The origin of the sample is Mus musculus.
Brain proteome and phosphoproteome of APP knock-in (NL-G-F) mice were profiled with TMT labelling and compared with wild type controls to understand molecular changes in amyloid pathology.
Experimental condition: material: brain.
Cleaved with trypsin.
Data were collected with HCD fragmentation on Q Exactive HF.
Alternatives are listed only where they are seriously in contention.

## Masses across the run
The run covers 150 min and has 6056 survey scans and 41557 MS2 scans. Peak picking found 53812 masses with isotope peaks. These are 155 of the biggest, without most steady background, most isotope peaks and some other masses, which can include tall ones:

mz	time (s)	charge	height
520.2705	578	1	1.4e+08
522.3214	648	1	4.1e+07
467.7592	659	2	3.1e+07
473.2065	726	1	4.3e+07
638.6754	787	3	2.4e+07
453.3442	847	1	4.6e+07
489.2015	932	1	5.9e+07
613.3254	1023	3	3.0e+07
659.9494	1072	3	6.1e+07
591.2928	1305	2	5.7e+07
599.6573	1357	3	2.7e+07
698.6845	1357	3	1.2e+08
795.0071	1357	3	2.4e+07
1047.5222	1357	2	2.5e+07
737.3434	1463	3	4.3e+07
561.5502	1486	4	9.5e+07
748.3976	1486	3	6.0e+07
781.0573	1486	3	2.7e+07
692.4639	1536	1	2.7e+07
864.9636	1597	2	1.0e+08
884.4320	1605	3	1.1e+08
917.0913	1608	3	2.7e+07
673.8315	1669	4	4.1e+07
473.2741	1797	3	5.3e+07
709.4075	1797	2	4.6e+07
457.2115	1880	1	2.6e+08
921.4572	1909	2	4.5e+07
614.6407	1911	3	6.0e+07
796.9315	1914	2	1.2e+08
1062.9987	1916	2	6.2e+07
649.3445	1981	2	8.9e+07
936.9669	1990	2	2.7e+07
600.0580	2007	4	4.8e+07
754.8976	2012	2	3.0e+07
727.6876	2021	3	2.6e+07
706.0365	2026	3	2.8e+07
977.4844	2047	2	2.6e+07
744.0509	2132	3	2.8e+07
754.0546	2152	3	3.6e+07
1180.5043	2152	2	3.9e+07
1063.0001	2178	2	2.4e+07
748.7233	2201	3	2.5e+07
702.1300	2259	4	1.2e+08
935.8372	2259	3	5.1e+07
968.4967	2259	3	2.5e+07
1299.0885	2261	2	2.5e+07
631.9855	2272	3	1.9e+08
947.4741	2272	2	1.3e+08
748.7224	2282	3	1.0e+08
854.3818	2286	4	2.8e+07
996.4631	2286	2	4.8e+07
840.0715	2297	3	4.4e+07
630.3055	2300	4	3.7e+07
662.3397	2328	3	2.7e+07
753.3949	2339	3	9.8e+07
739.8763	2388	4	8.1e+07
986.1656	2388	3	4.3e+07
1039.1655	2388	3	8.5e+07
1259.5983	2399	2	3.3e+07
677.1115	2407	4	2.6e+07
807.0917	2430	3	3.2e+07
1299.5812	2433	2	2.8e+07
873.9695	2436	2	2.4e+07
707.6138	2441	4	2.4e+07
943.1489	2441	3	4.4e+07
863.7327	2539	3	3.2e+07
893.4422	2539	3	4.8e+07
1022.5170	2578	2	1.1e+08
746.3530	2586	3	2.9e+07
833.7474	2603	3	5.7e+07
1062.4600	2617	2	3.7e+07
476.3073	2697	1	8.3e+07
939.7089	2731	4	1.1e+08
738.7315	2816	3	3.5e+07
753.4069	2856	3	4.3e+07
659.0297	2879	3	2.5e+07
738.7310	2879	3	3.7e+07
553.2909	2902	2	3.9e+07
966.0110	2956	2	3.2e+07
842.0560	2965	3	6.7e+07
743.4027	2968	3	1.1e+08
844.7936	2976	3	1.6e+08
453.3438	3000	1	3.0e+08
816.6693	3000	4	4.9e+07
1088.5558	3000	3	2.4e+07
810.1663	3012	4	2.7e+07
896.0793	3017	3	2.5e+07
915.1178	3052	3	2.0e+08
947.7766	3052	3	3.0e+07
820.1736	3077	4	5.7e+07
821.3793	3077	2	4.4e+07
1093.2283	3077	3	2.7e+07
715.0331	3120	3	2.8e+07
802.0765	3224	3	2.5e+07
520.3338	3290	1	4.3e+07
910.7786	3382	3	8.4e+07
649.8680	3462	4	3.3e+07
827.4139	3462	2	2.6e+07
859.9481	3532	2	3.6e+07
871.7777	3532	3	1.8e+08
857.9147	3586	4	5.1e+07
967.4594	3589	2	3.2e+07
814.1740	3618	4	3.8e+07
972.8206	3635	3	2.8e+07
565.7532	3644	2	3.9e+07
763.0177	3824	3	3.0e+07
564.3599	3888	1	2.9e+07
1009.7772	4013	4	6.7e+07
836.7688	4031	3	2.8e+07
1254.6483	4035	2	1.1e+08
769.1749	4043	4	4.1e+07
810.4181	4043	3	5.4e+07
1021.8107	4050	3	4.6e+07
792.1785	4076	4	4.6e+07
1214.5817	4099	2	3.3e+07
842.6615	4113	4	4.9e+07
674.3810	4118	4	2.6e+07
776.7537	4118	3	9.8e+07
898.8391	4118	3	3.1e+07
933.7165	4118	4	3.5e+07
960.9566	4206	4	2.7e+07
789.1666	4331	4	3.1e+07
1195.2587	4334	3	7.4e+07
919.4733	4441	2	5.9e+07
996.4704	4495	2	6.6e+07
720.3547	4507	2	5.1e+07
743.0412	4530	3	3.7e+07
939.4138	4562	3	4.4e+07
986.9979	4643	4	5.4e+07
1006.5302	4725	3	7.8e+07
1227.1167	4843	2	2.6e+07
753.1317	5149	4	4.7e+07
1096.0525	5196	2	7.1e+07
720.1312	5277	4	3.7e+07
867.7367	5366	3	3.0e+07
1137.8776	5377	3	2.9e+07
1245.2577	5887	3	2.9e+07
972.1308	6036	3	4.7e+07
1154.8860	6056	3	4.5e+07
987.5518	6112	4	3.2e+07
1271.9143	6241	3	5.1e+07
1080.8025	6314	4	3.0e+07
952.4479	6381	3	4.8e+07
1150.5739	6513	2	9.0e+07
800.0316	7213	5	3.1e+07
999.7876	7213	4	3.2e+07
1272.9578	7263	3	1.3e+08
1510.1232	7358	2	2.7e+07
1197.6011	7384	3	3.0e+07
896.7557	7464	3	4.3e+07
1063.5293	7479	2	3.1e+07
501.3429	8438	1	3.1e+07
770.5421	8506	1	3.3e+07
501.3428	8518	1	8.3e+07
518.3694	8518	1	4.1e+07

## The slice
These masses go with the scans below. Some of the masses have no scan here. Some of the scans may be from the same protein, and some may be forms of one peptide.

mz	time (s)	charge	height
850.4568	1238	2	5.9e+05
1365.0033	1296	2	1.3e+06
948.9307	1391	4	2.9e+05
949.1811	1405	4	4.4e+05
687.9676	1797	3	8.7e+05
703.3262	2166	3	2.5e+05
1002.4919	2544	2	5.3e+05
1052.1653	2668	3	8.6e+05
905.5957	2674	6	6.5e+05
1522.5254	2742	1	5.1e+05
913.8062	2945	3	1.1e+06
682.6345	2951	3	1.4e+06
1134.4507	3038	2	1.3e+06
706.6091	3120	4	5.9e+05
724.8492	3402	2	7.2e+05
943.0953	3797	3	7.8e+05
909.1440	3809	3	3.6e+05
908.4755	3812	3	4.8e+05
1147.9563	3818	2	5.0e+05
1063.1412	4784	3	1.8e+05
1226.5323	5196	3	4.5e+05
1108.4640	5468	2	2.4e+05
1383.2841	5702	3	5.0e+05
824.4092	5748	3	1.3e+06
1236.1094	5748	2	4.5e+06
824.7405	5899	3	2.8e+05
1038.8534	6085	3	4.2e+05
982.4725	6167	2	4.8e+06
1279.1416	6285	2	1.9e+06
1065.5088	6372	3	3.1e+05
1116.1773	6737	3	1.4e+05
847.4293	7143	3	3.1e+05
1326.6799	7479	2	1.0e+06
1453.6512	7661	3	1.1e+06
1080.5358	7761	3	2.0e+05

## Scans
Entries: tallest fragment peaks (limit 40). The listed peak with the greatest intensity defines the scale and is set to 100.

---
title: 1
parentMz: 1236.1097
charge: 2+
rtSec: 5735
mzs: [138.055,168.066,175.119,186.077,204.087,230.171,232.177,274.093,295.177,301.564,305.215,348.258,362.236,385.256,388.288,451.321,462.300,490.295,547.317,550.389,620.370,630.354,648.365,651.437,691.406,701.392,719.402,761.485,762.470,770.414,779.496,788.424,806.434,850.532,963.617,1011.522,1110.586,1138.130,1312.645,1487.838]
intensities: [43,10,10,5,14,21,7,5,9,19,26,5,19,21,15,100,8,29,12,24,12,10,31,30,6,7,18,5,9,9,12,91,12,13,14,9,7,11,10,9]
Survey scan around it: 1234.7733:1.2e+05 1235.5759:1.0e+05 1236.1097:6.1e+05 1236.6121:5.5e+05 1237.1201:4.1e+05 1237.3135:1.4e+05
Best match: (+304.21)-GQGTAS(+79.97)PGSVS(+79.97)DLAQTVK(+304.21) 0.45; else (+304.21)-GQGTAS(+79.97)PGS(+79.97)VSDLAQTVK(+304.21) 0.45; else (+304.21)-GQGTASPGS(+79.97)VS(+79.97)DLAQTVK(+304.21) 0.05
Positional isomers that this scan does not fully resolve.
Protein: Adenylate cyclase type 9 (Adcy9, P51830)
Fragment assignments (first sequence): 451.32 y(1), 788.42 b(6)-98, 648.37 b(4), 651.44 y(3), 490.30 b(2), 305.22 cleaved tag, 550.39 y(2), 362.24 b(1), 719.40 b(5), 963.62 y(6), 850.53 y(5), 620.37 a(4), 779.50 y(4), 547.32 b(3), 630.35 b(4)-18, 762.47 y(4)-17, 1487.84 y(12)-98, 462.30 a(2), 701.39 b(5)-18, 691.41 a(5), 761.49 y(4)-18

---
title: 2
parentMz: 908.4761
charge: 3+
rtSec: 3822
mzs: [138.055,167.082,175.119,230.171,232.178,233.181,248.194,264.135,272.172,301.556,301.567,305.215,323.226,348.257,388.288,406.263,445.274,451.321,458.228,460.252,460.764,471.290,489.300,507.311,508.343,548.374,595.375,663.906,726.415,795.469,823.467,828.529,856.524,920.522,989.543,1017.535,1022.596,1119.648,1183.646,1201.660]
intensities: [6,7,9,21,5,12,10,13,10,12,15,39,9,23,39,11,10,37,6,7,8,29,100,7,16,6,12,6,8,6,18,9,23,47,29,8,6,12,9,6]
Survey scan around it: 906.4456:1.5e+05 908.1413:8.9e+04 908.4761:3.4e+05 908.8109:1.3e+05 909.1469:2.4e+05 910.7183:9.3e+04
Best match: (+304.21)-TTPPT(+79.97)QK(+304.21)PPS(+79.97)PPMSGK(+304.21) 0.60; else (+304.21)-TT(+79.97)PPTQK(+304.21)PPS(+79.97)PPMSGK(+304.21) 0.30; else (+304.21)-TT(+79.97)PPT(+79.97)QK(+304.21)PPSPPMSGK(+304.21) 0.05
Positional isomers that this scan does not fully resolve.
Protein: Abl interactor 2 (Abi2, P62484)
Fragment assignments (first sequence): 489.30 b(2)-18, 920.52 y(6), 305.22 cleaved tag, 451.32 y(1), 989.54 y(7)-98, 823.47 y(5), 508.34 y(2), 595.38 y(3), 406.26 b(1), 1183.65 y(9)-98, 726.42 y(4), 460.76 y(6)^2, 507.31 b(2)

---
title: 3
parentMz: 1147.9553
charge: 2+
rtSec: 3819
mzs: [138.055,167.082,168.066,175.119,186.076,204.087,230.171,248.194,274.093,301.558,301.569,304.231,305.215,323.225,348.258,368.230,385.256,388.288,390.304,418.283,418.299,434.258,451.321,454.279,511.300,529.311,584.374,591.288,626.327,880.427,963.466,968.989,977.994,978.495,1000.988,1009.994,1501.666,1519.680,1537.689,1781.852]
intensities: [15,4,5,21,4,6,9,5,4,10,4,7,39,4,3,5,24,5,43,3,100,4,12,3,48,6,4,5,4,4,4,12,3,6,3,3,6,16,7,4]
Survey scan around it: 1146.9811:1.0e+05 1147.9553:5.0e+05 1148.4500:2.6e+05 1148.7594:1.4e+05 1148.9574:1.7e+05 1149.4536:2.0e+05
Best match: no peptide assigned

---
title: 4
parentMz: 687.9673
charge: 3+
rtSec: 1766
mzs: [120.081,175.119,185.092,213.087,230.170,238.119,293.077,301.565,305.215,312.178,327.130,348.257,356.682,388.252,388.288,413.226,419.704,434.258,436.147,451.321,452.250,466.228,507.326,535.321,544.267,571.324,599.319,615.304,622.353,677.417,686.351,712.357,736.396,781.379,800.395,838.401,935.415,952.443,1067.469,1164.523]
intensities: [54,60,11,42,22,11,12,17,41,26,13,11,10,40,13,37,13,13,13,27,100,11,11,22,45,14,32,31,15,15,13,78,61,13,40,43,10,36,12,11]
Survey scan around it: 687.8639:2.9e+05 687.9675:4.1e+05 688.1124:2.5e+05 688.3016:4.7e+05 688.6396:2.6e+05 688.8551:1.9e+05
Best match: (+304.21)-M(+15.99)FSNPDNGS(+79.97)PAMTHR 0.99
Protein: Anion exchange protein (Slc4a4, E9Q8N8)
Fragment assignments: 452.25 b(1), 712.36 y(6), 736.40 b(4)-64, 175.12 y(1), 120.08 imm(F), 544.27 y(4), 838.40 y(8)-98, 213.09 int(PD), 305.22 cleaved tag, 800.40 b(4), 413.23 y(3), 952.44 y(9)-98, 599.32 b(2), 615.30 y(5), 312.18 y(2), 535.32 b(2)-64, 622.35 b(3)-64, 571.32 a(2), 327.13 int(NPD), 419.70 y(8)-98^2, 781.38 y(7)-98, 686.35 b(3), 1067.47 y(10)-98, 185.09 int(PD-28), 1164.52 y(11)-98, 356.68 y(6)^2

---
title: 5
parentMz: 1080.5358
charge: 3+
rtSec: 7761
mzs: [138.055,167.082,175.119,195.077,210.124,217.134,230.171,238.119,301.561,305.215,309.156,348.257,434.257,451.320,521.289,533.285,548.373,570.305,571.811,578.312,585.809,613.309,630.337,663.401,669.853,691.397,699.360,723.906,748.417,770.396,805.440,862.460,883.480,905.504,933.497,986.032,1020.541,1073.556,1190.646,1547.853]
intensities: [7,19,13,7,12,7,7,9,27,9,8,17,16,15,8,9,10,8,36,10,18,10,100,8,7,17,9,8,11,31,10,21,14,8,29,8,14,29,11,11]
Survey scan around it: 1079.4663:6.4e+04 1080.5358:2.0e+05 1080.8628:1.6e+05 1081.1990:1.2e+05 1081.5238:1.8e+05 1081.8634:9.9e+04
Best match: (+304.21)-ESGLGGGAAS(+79.97)PPAASPFLGLHIAS(+79.97)PPNFR 0.90
Protein: C-Jun-amino-terminal kinase-interacting protein 1 (Mapk8ip1, Q9WVI9)
Fragment assignments: 630.34 y(5), 770.40 y(7)-98, 933.50 b(8), 1073.56 b(10)-98, 862.46 b(7), 691.40 b(4), 434.26 b(1), 883.48 y(8)-98, 1020.54 y(9)-98, 175.12 y(1), 1547.85 y(14)-98, 1190.65 y(11)-98, 748.42 b(5), 578.31 b(3), 613.31 y(5)-17, 805.44 b(6), 699.36 y(6)-98, 533.29 y(4), 305.22 cleaved tag, 521.29 b(2), 905.50 a(8), 663.40 a(4), 986.03 y(19)-98^2, 309.16 int(PPN)

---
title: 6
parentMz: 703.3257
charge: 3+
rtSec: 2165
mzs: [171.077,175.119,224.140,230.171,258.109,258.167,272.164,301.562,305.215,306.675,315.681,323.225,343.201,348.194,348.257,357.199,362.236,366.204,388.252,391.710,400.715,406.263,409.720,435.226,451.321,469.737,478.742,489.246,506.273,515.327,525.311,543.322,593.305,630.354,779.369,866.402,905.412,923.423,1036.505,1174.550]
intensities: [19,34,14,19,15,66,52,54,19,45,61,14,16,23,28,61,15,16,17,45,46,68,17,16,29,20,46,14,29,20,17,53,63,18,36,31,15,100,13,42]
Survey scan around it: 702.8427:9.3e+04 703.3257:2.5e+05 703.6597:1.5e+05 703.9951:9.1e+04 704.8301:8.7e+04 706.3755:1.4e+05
Best match: (+304.21)-THST(+79.97)SSSIGSGESPFSR 0.45; else (+304.21)-THSTS(+79.97)SSIGSGESPFSR 0.20; else (+304.21)-THSTSSS(+79.97)IGSGESPFSR 0.15; else (+304.21)-THSTSS(+79.97)SIGSGESPFSR 0.10
Positional isomers that this scan does not fully resolve.
Protein: Protein NDRG3 (Ndrg3, Q9QYF9)
Fragment assignments (first sequence): 923.42 y(9), 406.26 b(1), 593.31 y(5), 357.20 b(4)-98^2, 315.68 b(3)^2, 543.32 b(2), 272.16 b(2)^2, 400.72 b(5)-98^2, 306.68 b(3)-18^2, 779.37 y(7), 175.12 y(1), 866.40 y(8), 506.27 y(4), 515.33 a(2), 305.22 cleaved tag, 630.35 b(3), 525.31 b(2)-18, 905.41 y(9)-18, 489.25 y(4)-17, 1036.51 y(10)

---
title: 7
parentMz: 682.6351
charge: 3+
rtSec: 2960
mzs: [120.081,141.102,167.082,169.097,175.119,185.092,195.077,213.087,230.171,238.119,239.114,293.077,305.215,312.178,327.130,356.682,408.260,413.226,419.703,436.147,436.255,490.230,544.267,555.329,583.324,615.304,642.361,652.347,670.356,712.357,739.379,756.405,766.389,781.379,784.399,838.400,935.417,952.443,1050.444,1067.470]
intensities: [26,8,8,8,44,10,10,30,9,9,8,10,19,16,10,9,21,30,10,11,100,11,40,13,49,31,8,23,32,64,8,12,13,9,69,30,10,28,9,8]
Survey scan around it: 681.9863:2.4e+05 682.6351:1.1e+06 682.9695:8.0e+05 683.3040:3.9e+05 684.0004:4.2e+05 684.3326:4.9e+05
Against scan 4, this peptide measures about 16.00 Da lighter. The peaks in common include that scan's y(1), y(2), y(3), y(4), y(5), y(6) and y(6)^2. Shifted by that mass: that scan's b(1) to 436.26, b(2) to 583.32, b(3) to 670.36, b(4) to 784.40.
Best match: (+304.21)-MFSNPDNGS(+79.97)PAMTHR 0.99
Protein: Anion exchange protein (Slc4a4, E9Q8N8)
Fragment assignments: 436.26 b(1), 784.40 b(4), 712.36 y(6), 583.32 b(2), 175.12 y(1), 544.27 y(4), 670.36 b(3), 615.30 y(5), 838.40 y(8)-98, 413.23 y(3), 213.09 int(PD), 952.44 y(9)-98, 120.08 imm(F), 652.35 b(3)-18, 408.26 a(1), 305.22 cleaved tag, 312.18 y(2), 766.39 b(4)-18, 555.33 a(2), 756.41 a(4), 327.13 int(NPD), 185.09 int(PD-28), 419.70 y(8)-98^2, 356.68 y(6)^2, 781.38 y(7)-98, 1067.47 y(10)-98, 642.36 a(3), 141.10 int(PA-28), 239.11 int(TH), 169.10 int(PA)

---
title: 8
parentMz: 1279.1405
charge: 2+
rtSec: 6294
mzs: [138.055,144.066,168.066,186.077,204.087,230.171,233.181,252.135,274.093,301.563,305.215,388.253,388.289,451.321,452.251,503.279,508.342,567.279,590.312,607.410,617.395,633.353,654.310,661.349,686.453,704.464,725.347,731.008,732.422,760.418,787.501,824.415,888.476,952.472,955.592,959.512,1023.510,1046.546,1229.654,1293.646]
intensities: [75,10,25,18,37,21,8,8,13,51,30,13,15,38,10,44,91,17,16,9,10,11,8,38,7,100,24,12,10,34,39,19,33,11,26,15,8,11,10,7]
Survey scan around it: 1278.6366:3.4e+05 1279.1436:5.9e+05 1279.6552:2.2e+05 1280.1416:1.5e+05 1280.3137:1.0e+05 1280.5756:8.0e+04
Best match: (+304.21)-M(+15.99)DSAVQAS(+79.97)LSLPAT(+79.97)PVGK(+304.21) via the M+1 peak 0.65; else (+304.21)-M(+15.99)DSAVQASLS(+79.97)LPAT(+79.97)PVGK(+304.21) via the M+1 peak 0.35
Positional isomers that this scan does not fully resolve.
Protein: Nuclear distribution protein nudE-like 1 (Ndel1, Q9ERR1)
Fragment assignments (first sequence): 704.46 y(4), 508.34 y(2), 503.28 b(2)-64, 787.50 y(5)-98, 451.32 y(1), 661.35 b(4)-64, 760.42 b(5)-64, 888.48 b(6)-64, 305.22 cleaved tag, 955.59 y(7)-98, 725.35 b(4), 824.42 b(5), 567.28 b(2), 590.31 b(3)-64, 959.51 b(7)-64, 952.47 b(6), 1229.65 prec-98^2, 452.25 b(1), 607.41 y(3), 654.31 b(3), 1023.51 b(7), 686.45 y(4)-18

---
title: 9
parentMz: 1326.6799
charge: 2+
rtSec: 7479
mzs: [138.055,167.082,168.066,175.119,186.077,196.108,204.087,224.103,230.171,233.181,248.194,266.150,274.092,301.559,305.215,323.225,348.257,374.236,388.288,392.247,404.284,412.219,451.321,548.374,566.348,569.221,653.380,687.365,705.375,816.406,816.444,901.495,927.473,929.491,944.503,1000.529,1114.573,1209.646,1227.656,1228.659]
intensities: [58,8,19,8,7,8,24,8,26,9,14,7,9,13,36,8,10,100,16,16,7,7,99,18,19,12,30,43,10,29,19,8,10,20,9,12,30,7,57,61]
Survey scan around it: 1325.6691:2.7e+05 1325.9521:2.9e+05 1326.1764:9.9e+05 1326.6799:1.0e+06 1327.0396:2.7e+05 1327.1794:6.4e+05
Best match: (+304.21)-S(+79.97)PTDEIANLVPSVQYSDK(+304.21) via the M+1 peak 0.80; else (+304.21)-SPT(+79.97)DEIANLVPSVQYSDK(+304.21) via the M+1 peak 0.20
Positional isomers that this scan does not fully resolve.
Protein: Adenylate cyclase type 9 (Adcy9, P51830)
Fragment assignments (first sequence): 451.32 y(1), 1228.66 y(8)+i, 1227.66 y(8), 687.37 b(4)-98, 305.22 cleaved tag, 653.38 y(3), 1114.57 b(8)-98, 816.41 b(5)-98, 929.49 b(6)-98, 816.44 y(4), 566.35 y(2), 1000.53 b(7)-98, 927.47 y(5)-17, 944.50 y(5), 1209.65 y(8)-18, 412.22 int(PSVQ)

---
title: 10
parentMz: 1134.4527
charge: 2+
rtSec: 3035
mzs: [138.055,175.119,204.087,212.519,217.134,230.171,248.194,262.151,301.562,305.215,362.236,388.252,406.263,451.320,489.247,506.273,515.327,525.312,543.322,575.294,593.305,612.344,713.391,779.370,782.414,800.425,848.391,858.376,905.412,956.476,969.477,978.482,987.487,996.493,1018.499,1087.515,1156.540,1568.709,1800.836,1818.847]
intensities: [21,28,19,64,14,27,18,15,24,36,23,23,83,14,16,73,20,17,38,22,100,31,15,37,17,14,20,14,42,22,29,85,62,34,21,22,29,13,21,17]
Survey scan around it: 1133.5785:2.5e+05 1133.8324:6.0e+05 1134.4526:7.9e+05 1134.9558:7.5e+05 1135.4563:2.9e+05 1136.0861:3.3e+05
Best match: (+304.21)-THS(+79.97)TSSS(+79.97)IGS(+79.97)GESPFSR 0.20; else (+304.21)-THSTS(+79.97)SS(+79.97)IGS(+79.97)GESPFSR 0.15; else (+304.21)-THS(+79.97)TSS(+79.97)SIGS(+79.97)GESPFSR 0.10; else (+304.21)-THSTSS(+79.97)S(+79.97)IGS(+79.97)GESPFSR 0.10; else something else 0.45
Positional isomers that this scan does not fully resolve.
Protein: Protein NDRG3 (Ndrg3, Q9QYF9), if the peptide is right
Fragment assignments (first sequence): 593.31 y(5), 406.26 b(1), 506.27 y(4), 905.41 y(9)-98, 543.32 b(2), 779.37 y(7), 305.22 cleaved tag, 612.34 b(3)-98, 175.12 y(1), 575.29 y(5)-18, 1018.50 y(10)-98, 515.33 a(2), 848.39 y(8)-98, 525.31 b(2)-18, 489.25 y(4)-17, 262.15 y(2), 713.39 b(4)-98, 800.43 b(5)-98

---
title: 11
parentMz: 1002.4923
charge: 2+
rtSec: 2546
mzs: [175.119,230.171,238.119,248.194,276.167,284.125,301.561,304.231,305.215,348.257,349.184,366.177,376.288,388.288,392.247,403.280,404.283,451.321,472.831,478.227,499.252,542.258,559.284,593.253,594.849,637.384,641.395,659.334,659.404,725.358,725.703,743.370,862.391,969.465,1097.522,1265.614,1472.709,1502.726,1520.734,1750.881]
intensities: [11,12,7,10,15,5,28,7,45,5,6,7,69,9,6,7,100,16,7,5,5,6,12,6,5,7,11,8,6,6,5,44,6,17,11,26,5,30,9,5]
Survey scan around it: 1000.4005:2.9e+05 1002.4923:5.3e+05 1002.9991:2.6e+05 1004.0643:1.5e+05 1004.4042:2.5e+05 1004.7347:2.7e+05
Best match: (+304.21)-VPAS(+79.97)PAGAPEPSPGETR 0.99
Protein: Transmembrane 217, retrotransposed (Tmem271rt, A0A1Y7VLQ2)
Fragment assignments: 404.28 b(1), 376.29 a(1), 305.22 cleaved tag, 743.37 y(7), 1502.73 y(16)-98, 1265.61 y(13), 969.47 y(9), 276.17 y(2), 559.28 y(5), 641.40 b(4)-98, 175.12 y(1), 1097.52 y(11), 725.36 y(7)-18, 542.26 y(5)-17, 284.13 int(PGE)

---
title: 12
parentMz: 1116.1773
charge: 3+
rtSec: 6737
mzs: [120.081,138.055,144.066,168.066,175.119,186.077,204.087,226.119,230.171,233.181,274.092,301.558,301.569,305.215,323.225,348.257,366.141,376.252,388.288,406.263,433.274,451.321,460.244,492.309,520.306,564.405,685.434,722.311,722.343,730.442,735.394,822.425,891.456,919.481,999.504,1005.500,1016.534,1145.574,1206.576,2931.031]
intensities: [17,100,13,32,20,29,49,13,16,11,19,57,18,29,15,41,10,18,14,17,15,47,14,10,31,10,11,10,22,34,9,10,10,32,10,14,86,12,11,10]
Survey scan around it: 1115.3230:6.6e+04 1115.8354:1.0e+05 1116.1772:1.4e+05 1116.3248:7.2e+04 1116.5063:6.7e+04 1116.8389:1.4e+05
Best match: [+304.2071]-AGSPLC[+58.0055]NSNLQDS[+79.9663]EEDVEPPSYHLFR 0.85; else something else 0.15
Protein: Rho GTPase-activating protein 35 (Arhgap35, Q91YM2)
Fragment assignments: 1016.53 y(8), 348.26 a(1), 730.44 b(5), 919.48 y(7), 520.31 b(3), 305.22 cleaved tag, 175.12 y(1), 376.25 b(1), 120.08 imm(F), 433.27 b(2), 1005.50 b(7), 460.24 y(7)^2, 1145.57 y(9), 1206.58 b(9), 891.46 b(6), 822.43 y(6), 492.31 a(3), 999.50 y(8)-17, 735.39 y(5)

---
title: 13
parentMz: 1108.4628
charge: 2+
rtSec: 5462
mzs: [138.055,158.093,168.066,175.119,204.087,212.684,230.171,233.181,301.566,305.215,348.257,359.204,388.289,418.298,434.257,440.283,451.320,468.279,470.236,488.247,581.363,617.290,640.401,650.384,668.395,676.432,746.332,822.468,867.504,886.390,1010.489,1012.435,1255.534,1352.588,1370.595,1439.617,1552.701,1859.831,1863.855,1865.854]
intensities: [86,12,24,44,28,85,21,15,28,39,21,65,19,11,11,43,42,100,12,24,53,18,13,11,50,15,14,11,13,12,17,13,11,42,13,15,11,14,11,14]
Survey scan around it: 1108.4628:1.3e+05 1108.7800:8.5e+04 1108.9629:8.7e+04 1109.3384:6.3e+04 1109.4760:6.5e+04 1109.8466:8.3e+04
Best match: (+304.21)-YLSPGWGS(+79.97)AS(+79.97)EEEPSR 0.90
Protein: La-related protein 6 (Larp6, Q8BN59)
Fragment assignments: 468.28 b(1), 359.20 y(3), 581.36 b(2), 668.40 b(3), 175.12 y(1), 440.28 a(1), 305.22 cleaved tag, 488.25 y(4), 617.29 y(5), 746.33 y(6), 640.40 a(3), 886.39 y(8)-98, 158.09 y(1)-17, 470.24 y(4)-18, 650.38 b(3)-18, 822.47 b(5)

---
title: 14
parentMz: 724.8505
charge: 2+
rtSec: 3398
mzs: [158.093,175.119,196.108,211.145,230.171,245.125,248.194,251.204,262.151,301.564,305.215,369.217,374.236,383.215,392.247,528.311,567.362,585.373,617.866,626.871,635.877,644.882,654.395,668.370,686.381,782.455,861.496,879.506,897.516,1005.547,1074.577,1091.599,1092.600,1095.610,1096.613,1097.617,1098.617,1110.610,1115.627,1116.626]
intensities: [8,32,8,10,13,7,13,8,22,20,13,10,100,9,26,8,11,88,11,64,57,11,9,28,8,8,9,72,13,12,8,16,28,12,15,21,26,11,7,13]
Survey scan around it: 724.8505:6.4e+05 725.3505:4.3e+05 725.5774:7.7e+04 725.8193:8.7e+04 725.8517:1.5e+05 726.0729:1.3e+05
Best match: (+304.21)-S(+79.97)PGAS(+79.97)PLLSR 0.98
Protein: La-related protein 6 (Larp6, Q8BN59)
Fragment assignments: 585.37 y(5), 879.51 y(9)-98, 175.12 y(1), 262.15 y(2), 305.22 cleaved tag, 567.36 y(5)-18, 654.40 y(6)-98, 528.31 b(3)-98, 782.46 y(8)-98, 158.09 y(1)-17, 245.13 y(2)-17

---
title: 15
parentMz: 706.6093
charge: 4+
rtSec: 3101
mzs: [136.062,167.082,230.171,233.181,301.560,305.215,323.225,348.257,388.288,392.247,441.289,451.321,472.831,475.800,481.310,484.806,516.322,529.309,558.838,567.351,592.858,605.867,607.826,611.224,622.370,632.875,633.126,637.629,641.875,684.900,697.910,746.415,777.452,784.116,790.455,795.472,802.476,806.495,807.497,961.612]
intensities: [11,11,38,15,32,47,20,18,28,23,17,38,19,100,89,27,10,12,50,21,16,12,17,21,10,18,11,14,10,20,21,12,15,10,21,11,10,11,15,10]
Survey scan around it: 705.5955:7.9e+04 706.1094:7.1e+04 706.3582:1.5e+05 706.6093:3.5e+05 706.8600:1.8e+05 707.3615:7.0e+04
Best match: none found

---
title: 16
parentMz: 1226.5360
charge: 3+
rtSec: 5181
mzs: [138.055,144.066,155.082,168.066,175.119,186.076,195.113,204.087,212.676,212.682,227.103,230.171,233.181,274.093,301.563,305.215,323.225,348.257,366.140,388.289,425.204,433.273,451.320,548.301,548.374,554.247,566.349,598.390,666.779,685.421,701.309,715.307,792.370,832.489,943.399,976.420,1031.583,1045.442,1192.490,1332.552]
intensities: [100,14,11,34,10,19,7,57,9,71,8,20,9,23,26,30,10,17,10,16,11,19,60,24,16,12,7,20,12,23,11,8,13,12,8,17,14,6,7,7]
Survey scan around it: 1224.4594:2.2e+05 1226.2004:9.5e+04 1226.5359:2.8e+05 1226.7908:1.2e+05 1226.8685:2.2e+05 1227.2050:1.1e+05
Best match: (+304.21)-QDEDS(+79.97)DSEM(+15.99)GPPTEEPEEEDGAAFSFK(+304.21) 0.70; else (+304.21)-QDEDSDS(+79.97)EM(+15.99)GPPTEEPEEEDGAAFSFK(+304.21) 0.15; else something else 0.15
Positional isomers that this scan does not fully resolve.
Protein: Matrix-remodeling-associated protein 7 (Mxra7, Q9CZH7)
Fragment assignments (first sequence): 451.32 y(1), 305.22 cleaved tag, 548.30 b(2), 685.42 y(3), 598.39 y(2), 433.27 b(1), 976.42 b(6)-98, 1031.58 y(7), 792.37 b(4), 554.25 int(PPTEE), 832.49 y(4), 425.20 int(PPTE), 1192.49 b(8)-98

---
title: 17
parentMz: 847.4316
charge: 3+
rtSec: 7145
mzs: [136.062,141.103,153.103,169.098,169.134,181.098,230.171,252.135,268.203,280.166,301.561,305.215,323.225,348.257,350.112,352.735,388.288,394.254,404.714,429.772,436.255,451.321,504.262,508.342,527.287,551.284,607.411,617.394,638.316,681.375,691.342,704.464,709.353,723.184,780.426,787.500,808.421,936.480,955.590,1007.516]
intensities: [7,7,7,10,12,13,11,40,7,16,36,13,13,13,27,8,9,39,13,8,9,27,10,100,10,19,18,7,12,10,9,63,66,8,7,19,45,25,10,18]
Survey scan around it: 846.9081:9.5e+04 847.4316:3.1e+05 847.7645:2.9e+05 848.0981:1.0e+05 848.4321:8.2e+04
Best match: (+304.21)-MDSAVQAS(+79.97)LSLPAT(+79.97)PVGK(+304.21) 0.50; else (+304.21)-MDSAVQASLS(+79.97)LPAT(+79.97)PVGK(+304.21) 0.50
Positional isomers that this scan does not fully resolve.
Protein: Nuclear distribution protein nudE-like 1 (Ndel1, Q9ERR1)
Fragment assignments (first sequence): 508.34 y(2), 709.35 b(4), 704.46 y(4), 808.42 b(5), 394.25 y(5)-98^2, 350.11 int(PAT(+79.97)), 451.32 y(1), 936.48 b(6), 551.28 b(2), 787.50 y(5)-98, 607.41 y(3), 1007.52 b(7), 305.22 cleaved tag, 638.32 b(3), 955.59 y(7)-98, 527.29 y(7)^2, 169.10 int(PA), 691.34 b(4)-18, 436.26 b(1), 352.74 y(4)^2, 429.77 y(6)-98^2, 141.10 int(PA-28), 780.43 a(5)

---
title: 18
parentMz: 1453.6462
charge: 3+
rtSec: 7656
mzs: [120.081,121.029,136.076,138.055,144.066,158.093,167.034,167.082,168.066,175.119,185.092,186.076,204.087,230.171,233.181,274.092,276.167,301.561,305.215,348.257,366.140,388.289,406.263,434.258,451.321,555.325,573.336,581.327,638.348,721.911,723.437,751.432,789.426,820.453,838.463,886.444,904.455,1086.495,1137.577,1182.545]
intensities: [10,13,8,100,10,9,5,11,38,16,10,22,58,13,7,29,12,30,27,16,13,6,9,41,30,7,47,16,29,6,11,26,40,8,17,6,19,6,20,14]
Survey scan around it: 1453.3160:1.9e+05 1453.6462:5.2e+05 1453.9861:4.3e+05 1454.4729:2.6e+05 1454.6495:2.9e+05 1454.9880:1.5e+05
Best match: no confident match

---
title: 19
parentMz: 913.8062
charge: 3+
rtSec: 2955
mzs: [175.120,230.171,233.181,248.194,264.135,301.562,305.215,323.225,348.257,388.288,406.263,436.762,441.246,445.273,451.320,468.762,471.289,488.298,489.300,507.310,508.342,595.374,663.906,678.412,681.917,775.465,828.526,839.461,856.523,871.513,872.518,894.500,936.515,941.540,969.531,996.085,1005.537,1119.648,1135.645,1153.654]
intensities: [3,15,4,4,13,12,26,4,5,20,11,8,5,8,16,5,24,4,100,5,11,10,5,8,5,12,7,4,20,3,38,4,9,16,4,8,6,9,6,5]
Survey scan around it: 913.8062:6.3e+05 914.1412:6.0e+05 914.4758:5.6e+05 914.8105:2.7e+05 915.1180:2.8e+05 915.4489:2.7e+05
Best match: (+304.21)-TTPPT(+79.97)QK(+304.21)PPS(+79.97)PPM(+15.99)SGK(+304.21) 0.70; else (+304.21)-TT(+79.97)PPTQK(+304.21)PPS(+79.97)PPM(+15.99)SGK(+304.21) 0.25
Positional isomers that this scan does not fully resolve.
Protein: Abl interactor 2 (Abi2, P62484)
Fragment assignments (first sequence): 489.30 b(2)-18, 872.52 y(6)-64, 305.22 cleaved tag, 451.32 y(1), 775.47 y(5)-64, 406.26 b(1), 508.34 y(2), 595.37 y(3), 936.52 y(6), 436.76 y(6)-64^2, 678.41 y(4)-64, 1005.54 y(7)-98, 507.31 b(2), 468.76 y(6)^2, 839.46 y(5)

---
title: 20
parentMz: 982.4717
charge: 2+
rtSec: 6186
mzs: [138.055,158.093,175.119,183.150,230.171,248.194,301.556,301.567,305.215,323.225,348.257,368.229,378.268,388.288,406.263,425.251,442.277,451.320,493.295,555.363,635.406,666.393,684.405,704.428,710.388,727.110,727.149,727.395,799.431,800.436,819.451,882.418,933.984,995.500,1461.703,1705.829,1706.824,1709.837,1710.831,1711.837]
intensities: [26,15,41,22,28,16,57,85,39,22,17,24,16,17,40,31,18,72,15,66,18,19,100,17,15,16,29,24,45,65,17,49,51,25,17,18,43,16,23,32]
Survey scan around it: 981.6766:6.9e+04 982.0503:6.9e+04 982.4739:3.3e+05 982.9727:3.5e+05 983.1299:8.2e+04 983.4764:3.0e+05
Best match: (+304.21)-TSFSVGS(+79.97)DDELGPIR 0.90; else (+304.21)-TSFS(+79.97)VGSDDELGPIR 0.10
Positional isomers that this scan does not fully resolve.
Protein: Rho GTPase-activating protein 35 (Arhgap35, Q91YM2)
Fragment assignments (first sequence): 684.41 y(6), 555.36 y(5), 799.43 y(7), 175.12 y(1), 406.26 b(1), 305.22 cleaved tag, 425.25 y(4)-17, 727.40 b(4), 368.23 y(3)-17, 666.39 y(6)-18, 442.28 y(4), 378.27 a(1), 493.30 b(2), 158.09 y(1)-17

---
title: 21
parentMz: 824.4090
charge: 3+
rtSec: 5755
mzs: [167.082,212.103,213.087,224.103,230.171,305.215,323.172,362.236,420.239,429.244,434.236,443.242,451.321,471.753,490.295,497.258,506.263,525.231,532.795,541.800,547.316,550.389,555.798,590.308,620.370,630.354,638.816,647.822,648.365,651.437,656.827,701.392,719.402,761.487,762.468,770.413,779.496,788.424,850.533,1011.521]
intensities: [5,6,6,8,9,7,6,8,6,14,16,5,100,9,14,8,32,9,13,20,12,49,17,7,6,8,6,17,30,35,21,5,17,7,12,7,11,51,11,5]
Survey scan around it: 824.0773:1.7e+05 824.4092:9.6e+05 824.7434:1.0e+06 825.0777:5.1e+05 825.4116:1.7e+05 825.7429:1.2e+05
Best match: (+304.21)-GQGTAS(+79.97)PGSVS(+79.97)DLAQTVK(+304.21) 0.50; else (+304.21)-GQGTAS(+79.97)PGS(+79.97)VSDLAQTVK(+304.21) 0.45
Positional isomers that this scan does not fully resolve.
Protein: Adenylate cyclase type 9 (Adcy9, P51830)
Fragment assignments (first sequence): 451.32 y(1), 788.42 b(6)-98, 550.39 y(2), 651.44 y(3), 648.37 b(4), 719.40 b(5), 490.30 b(2), 547.32 b(3), 762.47 y(4)-17, 850.53 y(5), 779.50 y(4), 630.35 b(4)-18, 362.24 b(1), 305.22 cleaved tag, 761.49 y(4)-18, 620.37 a(4), 701.39 b(5)-18

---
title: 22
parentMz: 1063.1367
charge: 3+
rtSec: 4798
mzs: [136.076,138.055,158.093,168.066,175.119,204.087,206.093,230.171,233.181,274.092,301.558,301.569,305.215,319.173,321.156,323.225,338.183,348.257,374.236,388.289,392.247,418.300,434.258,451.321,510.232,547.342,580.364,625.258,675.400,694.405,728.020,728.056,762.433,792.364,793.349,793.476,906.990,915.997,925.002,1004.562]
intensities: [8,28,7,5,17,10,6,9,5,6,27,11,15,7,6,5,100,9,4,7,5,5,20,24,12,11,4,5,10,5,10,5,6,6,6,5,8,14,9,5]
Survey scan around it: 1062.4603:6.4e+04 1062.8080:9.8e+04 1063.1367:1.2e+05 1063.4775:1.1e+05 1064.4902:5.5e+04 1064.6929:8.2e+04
Best match: (+304.21)-EIQSLET(+79.97)S(+79.97)EDQLSEPRSPAN(+0.98)GDYR via the M+1 peak 0.85; else something else 0.15
Protein: Transmembrane protein 108 (Tmem108, Q8BHE4)
Fragment assignments: 338.18 y(2), 434.26 b(1), 175.12 y(1), 305.22 cleaved tag, 510.23 y(4), 547.34 b(2), 675.40 b(3), 136.08 imm(Y), 158.09 y(1)-17, 762.43 b(4), 321.16 y(2)-17, 793.35 y(7), 625.26 y(5), 1004.56 b(6)

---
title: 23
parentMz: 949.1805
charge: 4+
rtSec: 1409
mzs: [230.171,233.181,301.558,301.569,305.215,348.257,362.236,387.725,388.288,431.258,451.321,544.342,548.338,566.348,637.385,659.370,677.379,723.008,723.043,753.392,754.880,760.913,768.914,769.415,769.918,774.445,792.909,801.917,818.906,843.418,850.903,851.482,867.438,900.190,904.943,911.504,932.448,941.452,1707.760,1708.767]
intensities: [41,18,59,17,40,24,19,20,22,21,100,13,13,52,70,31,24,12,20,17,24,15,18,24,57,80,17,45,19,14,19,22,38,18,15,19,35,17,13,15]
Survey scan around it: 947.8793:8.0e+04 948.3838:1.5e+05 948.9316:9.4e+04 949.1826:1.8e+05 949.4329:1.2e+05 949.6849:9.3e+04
Best match: (+304.21)-GS(+79.97)LDS(+79.97)DNDDEK(+304.21)DPQHSSNATHHADK(+304.21) via the M+1 peak 0.85; else (+304.21)-GS(+79.97)LDS(+79.97)DN(+0.98)DDEK(+304.21)DPQHSSNATHHADK(+304.21) 0.10
A deamidated peptide is hard to tell from a heavier isotope of the unmodified one.
Protein: Anion exchange protein (Slc4a4, E9Q8N8)
Fragment assignments (first sequence): 451.32 y(1), 774.45 y(4), 637.39 y(3), 566.35 y(2), 305.22 cleaved tag, 867.44 y(13)^2, 659.37 b(4)-98, 677.38 int(DEK(+304.21)), 754.88 y(11)^2, 431.26 b(2)-98, 387.73 y(4)^2, 362.24 b(1), 818.91 y(12)^2, 911.50 y(5), 544.34 b(3)-98, 548.34 y(2)-18

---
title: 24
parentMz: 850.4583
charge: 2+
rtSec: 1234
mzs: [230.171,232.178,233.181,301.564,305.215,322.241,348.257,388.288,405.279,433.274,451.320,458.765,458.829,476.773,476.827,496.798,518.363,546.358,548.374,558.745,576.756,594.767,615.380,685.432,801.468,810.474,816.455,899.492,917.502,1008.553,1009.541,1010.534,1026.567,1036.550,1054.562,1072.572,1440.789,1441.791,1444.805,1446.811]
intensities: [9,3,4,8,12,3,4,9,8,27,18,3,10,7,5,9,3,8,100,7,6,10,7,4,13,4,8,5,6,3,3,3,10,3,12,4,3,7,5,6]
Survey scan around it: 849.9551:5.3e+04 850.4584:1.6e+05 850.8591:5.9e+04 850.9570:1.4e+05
Best match: (+304.21)-QLS(+79.97)SNTHPK(+304.21) 0.70; else (+304.21)-QLSS(+79.97)NTHPK(+304.21) 0.20; else (+304.21)-QLSSNT(+79.97)HPK(+304.21) 0.05
Positional isomers that this scan does not fully resolve.
Protein: Adenylate cyclase type 9 (Adcy9, P51830)
Fragment assignments (first sequence): 548.37 y(2), 433.27 b(1), 451.32 y(1), 801.47 prec-98^2, 1054.56 b(7)-98, 305.22 cleaved tag, 546.36 b(2), 405.28 a(1), 816.46 b(5)-98, 615.38 b(3)-98, 917.50 b(6)-98, 685.43 y(3), 518.36 a(2)

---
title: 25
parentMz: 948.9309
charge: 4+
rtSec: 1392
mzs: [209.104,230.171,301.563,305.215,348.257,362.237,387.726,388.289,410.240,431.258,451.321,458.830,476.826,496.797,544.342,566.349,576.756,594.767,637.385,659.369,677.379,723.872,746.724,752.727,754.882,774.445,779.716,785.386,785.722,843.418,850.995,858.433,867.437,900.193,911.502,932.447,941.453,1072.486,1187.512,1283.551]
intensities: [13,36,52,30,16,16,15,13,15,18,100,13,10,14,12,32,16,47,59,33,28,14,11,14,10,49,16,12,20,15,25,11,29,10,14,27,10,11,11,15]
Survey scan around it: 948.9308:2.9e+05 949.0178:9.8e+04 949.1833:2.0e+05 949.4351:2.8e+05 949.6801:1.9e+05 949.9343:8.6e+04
Best match: (+304.21)-GS(+79.97)LDS(+79.97)DNDDEK(+304.21)DPQHSSNATHHADK(+304.21) 0.35; else (+304.21)-GS(+79.97)LDSDNDDEK(+304.21)DPQHS(+79.97)SNATHHADK(+304.21) 0.25; else (+304.21)-GS(+79.97)LDSDNDDEK(+304.21)DPQHSS(+79.97)NATHHADK(+304.21) 0.20; else something else 0.20
Positional isomers that this scan does not fully resolve.
Protein: Anion exchange protein (Slc4a4, E9Q8N8)
Fragment assignments (first sequence): 451.32 y(1), 637.39 y(3), 774.45 y(4), 659.37 b(4)-98, 566.35 y(2), 305.22 cleaved tag, 867.44 y(13)^2, 677.38 int(DEK(+304.21)), 431.26 b(2)-98, 362.24 b(1), 387.73 y(4)^2, 911.50 y(5), 209.10 int(HA), 544.34 b(3)-98, 858.43 y(13)-18^2, 754.88 y(11)^2

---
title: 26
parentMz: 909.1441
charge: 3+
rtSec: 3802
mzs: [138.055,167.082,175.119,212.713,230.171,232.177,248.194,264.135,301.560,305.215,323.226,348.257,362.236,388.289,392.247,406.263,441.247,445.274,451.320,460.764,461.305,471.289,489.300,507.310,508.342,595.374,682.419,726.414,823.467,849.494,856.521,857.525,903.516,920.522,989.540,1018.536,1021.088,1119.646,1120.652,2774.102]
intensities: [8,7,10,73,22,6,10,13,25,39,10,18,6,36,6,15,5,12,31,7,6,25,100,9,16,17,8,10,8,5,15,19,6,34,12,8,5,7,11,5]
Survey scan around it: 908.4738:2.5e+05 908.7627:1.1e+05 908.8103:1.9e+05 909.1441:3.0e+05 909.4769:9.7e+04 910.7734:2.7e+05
Best match: (+304.21)-TTPPT(+79.97)QK(+304.21)PPS(+79.97)PPMSGK(+304.21) via the M+2 peak 0.80; else (+304.21)-TT(+79.97)PPTQK(+304.21)PPS(+79.97)PPMSGK(+304.21) via the M+2 peak 0.15
Positional isomers that this scan does not fully resolve.
Protein: Abl interactor 2 (Abi2, P62484)
Fragment assignments (first sequence): 489.30 b(2)-18, 305.22 cleaved tag, 920.52 y(6), 451.32 y(1), 595.37 y(3), 508.34 y(2), 406.26 b(1), 989.54 y(7)-98, 726.41 y(4), 507.31 b(2), 823.47 y(5), 460.76 y(6)^2

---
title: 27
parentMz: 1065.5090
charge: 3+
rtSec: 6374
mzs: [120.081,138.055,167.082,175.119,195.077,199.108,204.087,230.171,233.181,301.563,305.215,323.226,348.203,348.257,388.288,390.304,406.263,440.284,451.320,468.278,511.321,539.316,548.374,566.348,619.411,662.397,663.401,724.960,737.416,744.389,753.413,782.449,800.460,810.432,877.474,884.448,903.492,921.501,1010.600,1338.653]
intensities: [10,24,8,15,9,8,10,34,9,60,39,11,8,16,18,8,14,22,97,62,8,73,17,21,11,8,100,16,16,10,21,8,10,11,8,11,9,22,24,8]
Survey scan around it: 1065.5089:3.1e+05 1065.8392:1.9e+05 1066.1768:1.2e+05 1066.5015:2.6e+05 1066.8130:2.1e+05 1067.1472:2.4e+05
Best match: (+304.21)-YAPTTT(+79.97)PS(+79.97)PEDGFEVQPLHPDK(+304.21) 0.70; else (+304.21)-YAPTT(+79.97)TPS(+79.97)PEDGFEVQPLHPDK(+304.21) 0.20
Positional isomers that this scan does not fully resolve.
Protein: Sodium- and chloride-dependent glycine transporter 1 (Slc6a9, P28571)
Fragment assignments (first sequence): 663.40 y(3), 451.32 y(1), 539.32 b(2), 468.28 b(1), 305.22 cleaved tag, 1010.60 y(6), 921.50 b(6)-98, 440.28 a(1), 566.35 y(2), 737.42 b(4), 800.46 y(4), 120.08 imm(F), 199.11 int(PT), 782.45 y(4)-18, 348.20 int(PLH), 511.32 a(2)

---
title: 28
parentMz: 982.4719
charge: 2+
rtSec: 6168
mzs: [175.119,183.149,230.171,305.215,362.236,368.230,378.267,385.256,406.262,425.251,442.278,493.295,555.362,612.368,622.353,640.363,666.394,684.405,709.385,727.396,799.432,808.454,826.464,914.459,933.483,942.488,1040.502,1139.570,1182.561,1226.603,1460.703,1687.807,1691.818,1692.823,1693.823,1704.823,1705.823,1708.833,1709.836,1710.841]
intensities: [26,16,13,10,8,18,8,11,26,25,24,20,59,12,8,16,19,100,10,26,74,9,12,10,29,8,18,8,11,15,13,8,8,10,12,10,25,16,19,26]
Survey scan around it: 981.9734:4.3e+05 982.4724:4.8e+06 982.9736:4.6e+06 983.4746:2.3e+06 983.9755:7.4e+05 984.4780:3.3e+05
The same precursor as scan 20 and at about the same time. Recurring here: scan 20's b(1), b(2), b(4), y(1), y(4), y(5), y(6) and y(7).
Best match: (+304.21)-TSFSVGS(+79.97)DDELGPIR 0.99
Protein: Rho GTPase-activating protein 35 (Arhgap35, Q91YM2)
Fragment assignments: 684.41 y(6), 799.43 y(7), 555.36 y(5), 933.48 prec-98^2, 175.12 y(1), 406.26 b(1), 727.40 b(4), 425.25 y(4)-17, 442.28 y(4), 493.30 b(2), 666.39 y(6)-18, 368.23 y(3)-17, 1040.50 y(10)-98, 640.36 b(3), 1226.60 y(12)-98, 1460.70 y(14)-98, 612.37 a(3), 826.46 b(5), 385.26 y(3), 1182.56 b(9)-98, 709.39 b(4)-18, 914.46 y(8), 305.22 cleaved tag, 808.45 b(5)-18, 622.35 b(3)-18, 1139.57 y(11)-98, 378.27 a(1)

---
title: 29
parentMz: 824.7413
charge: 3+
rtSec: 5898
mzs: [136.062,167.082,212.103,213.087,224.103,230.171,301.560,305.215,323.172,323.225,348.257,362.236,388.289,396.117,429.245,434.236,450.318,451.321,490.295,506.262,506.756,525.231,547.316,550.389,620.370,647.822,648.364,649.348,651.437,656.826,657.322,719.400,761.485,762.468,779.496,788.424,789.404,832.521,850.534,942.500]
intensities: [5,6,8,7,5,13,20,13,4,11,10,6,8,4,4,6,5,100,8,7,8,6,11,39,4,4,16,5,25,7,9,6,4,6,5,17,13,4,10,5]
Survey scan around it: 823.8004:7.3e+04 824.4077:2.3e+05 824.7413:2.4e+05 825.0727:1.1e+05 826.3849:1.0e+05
Best match: (+304.21)-GQGTAS(+79.97)PGSVS(+79.97)DLAQTVK(+304.21) via the M+1 peak 0.50; else (+304.21)-GQGTAS(+79.97)PGS(+79.97)VSDLAQTVK(+304.21) via the M+1 peak 0.45
Positional isomers that this scan does not fully resolve.
Protein: Adenylate cyclase type 9 (Adcy9, P51830)
Fragment assignments (first sequence): 451.32 y(1), 550.39 y(2), 651.44 y(3), 788.42 b(6)-98, 648.36 b(4), 305.22 cleaved tag, 547.32 b(3), 850.53 y(5), 490.30 b(2), 719.40 b(5), 362.24 b(1), 762.47 y(4)-17, 942.50 b(8)-98, 779.50 y(4), 832.52 y(5)-18, 761.49 y(4)-18, 620.37 a(4), 396.12 int(S(+79.97)DL)

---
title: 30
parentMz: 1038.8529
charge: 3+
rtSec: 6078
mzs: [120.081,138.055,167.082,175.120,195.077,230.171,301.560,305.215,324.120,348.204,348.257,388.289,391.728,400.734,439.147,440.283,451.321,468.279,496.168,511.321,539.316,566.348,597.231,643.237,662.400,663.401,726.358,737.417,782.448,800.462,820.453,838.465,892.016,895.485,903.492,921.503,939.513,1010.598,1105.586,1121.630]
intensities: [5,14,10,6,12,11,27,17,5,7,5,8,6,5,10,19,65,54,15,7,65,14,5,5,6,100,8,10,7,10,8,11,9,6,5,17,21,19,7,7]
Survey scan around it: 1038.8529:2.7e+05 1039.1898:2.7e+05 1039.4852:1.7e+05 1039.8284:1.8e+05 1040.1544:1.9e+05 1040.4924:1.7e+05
Best match: (+304.21)-YAPTTTPS(+79.97)PEDGFEVQPLHPDK(+304.21) 0.98
Protein: Sodium- and chloride-dependent glycine transporter 1 (Slc6a9, P28571)
Fragment assignments: 663.40 y(3), 539.32 b(2), 451.32 y(1), 468.28 b(1), 939.51 b(6), 440.28 a(1), 1010.60 y(6), 305.22 cleaved tag, 921.50 b(6)-18, 566.35 y(2), 838.47 b(5), 800.46 y(4), 737.42 b(4), 820.45 b(5)-18, 511.32 a(2), 782.45 y(4)-18, 1121.63 y(7)-17, 348.20 int(PLH), 1105.59 b(8)-98, 391.73 y(4)-18^2, 400.73 y(4)^2, 120.08 imm(F)

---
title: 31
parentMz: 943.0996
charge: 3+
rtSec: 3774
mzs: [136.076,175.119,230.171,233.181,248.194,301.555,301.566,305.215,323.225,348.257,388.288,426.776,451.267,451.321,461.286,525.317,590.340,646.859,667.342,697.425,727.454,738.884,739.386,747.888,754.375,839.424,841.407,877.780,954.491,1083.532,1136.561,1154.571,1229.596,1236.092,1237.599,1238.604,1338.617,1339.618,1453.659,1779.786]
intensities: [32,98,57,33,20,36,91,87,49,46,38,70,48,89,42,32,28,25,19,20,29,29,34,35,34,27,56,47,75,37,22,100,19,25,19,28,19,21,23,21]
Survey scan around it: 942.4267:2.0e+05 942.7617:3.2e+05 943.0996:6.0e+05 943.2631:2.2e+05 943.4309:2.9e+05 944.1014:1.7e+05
Best match: (+304.21)-K(+304.21)DS(+79.97)QENS(+79.97)DAELSSSEYIR via the M+1 peak 0.98
Protein: Chromosome alignment-maintaining phosphoprotein 1 (Champ1, Q8K327)
Fragment assignments: 1154.57 y(10), 175.12 y(1), 305.22 cleaved tag, 954.49 y(8), 426.78 b(2)^2, 841.41 y(7), 451.27 y(3), 461.29 b(3)-98^2, 1083.53 y(9), 754.38 y(6), 525.32 b(4)-98^2, 136.08 imm(Y), 646.86 b(6)-98^2, 1136.56 y(10)-18, 1339.62 y(12)-98+i, 667.34 y(5), 1338.62 y(12)-98

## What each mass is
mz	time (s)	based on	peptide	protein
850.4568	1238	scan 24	(+304.21)-QLS(+79.97)SNTHPK(+304.21) (site uncertain)	Adcy9
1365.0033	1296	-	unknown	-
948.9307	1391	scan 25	(+304.21)-GS(+79.97)LDS(+79.97)DNDDEK(+304.21)DPQHSSNATHHADK(+304.21) (site uncertain)	Slc4a4
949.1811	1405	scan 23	(+304.21)-GS(+79.97)LDS(+79.97)DNDDEK(+304.21)DPQHSSNATHHADK(+304.21) via the M+1 peak	Slc4a4
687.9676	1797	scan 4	(+304.21)-M(+15.99)FSNPDNGS(+79.97)PAMTHR	Slc4a4
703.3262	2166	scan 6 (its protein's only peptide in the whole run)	(+304.21)-THST(+79.97)SSSIGSGESPFSR (site uncertain)	Ndrg3 (rests on one peptide)
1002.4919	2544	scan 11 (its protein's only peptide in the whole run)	(+304.21)-VPAS(+79.97)PAGAPEPSPGETR	Tmem271rt (rests on one peptide)
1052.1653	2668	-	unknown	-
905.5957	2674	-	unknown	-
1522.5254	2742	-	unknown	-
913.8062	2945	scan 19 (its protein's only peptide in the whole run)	(+304.21)-TTPPT(+79.97)QK(+304.21)PPS(+79.97)PPM(+15.99)SGK(+304.21) (site uncertain)	Abi2 (rests on one peptide)
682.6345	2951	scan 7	(+304.21)-MFSNPDNGS(+79.97)PAMTHR	Slc4a4
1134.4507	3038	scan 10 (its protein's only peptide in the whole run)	(+304.21)-THS(+79.97)TSSS(+79.97)IGS(+79.97)GESPFSR (only a guess)	Ndrg3, if the peptide is right (rests on one peptide)
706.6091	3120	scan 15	unknown	-
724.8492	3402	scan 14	(+304.21)-S(+79.97)PGAS(+79.97)PLLSR	Larp6
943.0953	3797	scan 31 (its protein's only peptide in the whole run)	(+304.21)-K(+304.21)DS(+79.97)QENS(+79.97)DAELSSSEYIR via the M+1 peak	Champ1 (rests on one peptide)
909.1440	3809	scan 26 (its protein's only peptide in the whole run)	(+304.21)-TTPPT(+79.97)QK(+304.21)PPS(+79.97)PPMSGK(+304.21) via the M+2 peak (site uncertain)	Abi2 (rests on one peptide)
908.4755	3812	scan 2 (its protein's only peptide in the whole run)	(+304.21)-TTPPT(+79.97)QK(+304.21)PPS(+79.97)PPMSGK(+304.21) (site uncertain)	Abi2 (rests on one peptide)
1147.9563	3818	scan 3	unknown	-
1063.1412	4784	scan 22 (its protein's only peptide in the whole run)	(+304.21)-EIQSLET(+79.97)S(+79.97)EDQLSEPRSPAN(+0.98)GDYR via the M+1 peak	Tmem108 (rests on one peptide)
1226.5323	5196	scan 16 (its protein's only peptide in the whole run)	(+304.21)-QDEDS(+79.97)DSEM(+15.99)GPPTEEPEEEDGAAFSFK(+304.21) (site uncertain)	Mxra7 (rests on one peptide)
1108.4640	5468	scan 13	(+304.21)-YLSPGWGS(+79.97)AS(+79.97)EEEPSR	Larp6
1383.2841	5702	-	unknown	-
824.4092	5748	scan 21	(+304.21)-GQGTAS(+79.97)PGSVS(+79.97)DLAQTVK(+304.21) (site uncertain)	Adcy9
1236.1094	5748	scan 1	(+304.21)-GQGTAS(+79.97)PGSVS(+79.97)DLAQTVK(+304.21) (site uncertain)	Adcy9
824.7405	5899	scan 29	(+304.21)-GQGTAS(+79.97)PGSVS(+79.97)DLAQTVK(+304.21) via the M+1 peak (site uncertain)	Adcy9
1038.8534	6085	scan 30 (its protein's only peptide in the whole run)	(+304.21)-YAPTTTPS(+79.97)PEDGFEVQPLHPDK(+304.21)	Slc6a9 (rests on one peptide)
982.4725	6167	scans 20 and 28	(+304.21)-TSFSVGS(+79.97)DDELGPIR	Arhgap35
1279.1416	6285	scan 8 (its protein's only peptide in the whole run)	(+304.21)-M(+15.99)DSAVQAS(+79.97)LSLPAT(+79.97)PVGK(+304.21) via the M+1 peak (site uncertain)	Ndel1 (rests on one peptide)
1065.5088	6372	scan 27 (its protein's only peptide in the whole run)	(+304.21)-YAPTTT(+79.97)PS(+79.97)PEDGFEVQPLHPDK(+304.21) (site uncertain)	Slc6a9 (rests on one peptide)
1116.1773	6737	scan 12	[+304.2071]-AGSPLC[+58.0055]NSNLQDS[+79.9663]EEDVEPPSYHLFR	Arhgap35
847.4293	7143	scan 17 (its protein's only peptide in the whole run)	(+304.21)-MDSAVQAS(+79.97)LSLPAT(+79.97)PVGK(+304.21) (site uncertain)	Ndel1 (rests on one peptide)
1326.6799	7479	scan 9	(+304.21)-S(+79.97)PTDEIANLVPSVQYSDK(+304.21) via the M+1 peak (site uncertain)	Adcy9
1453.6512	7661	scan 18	unknown	-
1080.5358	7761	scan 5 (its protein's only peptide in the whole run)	(+304.21)-ESGLGGGAAS(+79.97)PPAASPFLGLHIAS(+79.97)PPNFR	Mapk8ip1 (rests on one peptide)

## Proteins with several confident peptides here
- Scans 1, 9, 21, 24 and 29: 3 peptides of Adenylate cyclase type 9 (Adcy9, P51830). These scans cover residues 36-44, 605-622 and 1273-1290 of its 1353 residues.
- Scans 4, 7, 23 and 25: 2 peptides of Anion exchange protein (Slc4a4, E9Q8N8). These scans cover residues 237-251 and 1025-1049 of its 1094 residues.
- Scans 12, 20 and 28: 2 peptides of Rho GTPase-activating protein 35 (Arhgap35, Q91YM2). These scans cover residues 973-998 and 1173-1187 of its 1499 residues.
- Scans 13 and 14: 2 peptides of La-related protein 6 (Larp6, Q8BN59). These scans cover residues 49-64 and 447-456 of its 492 residues.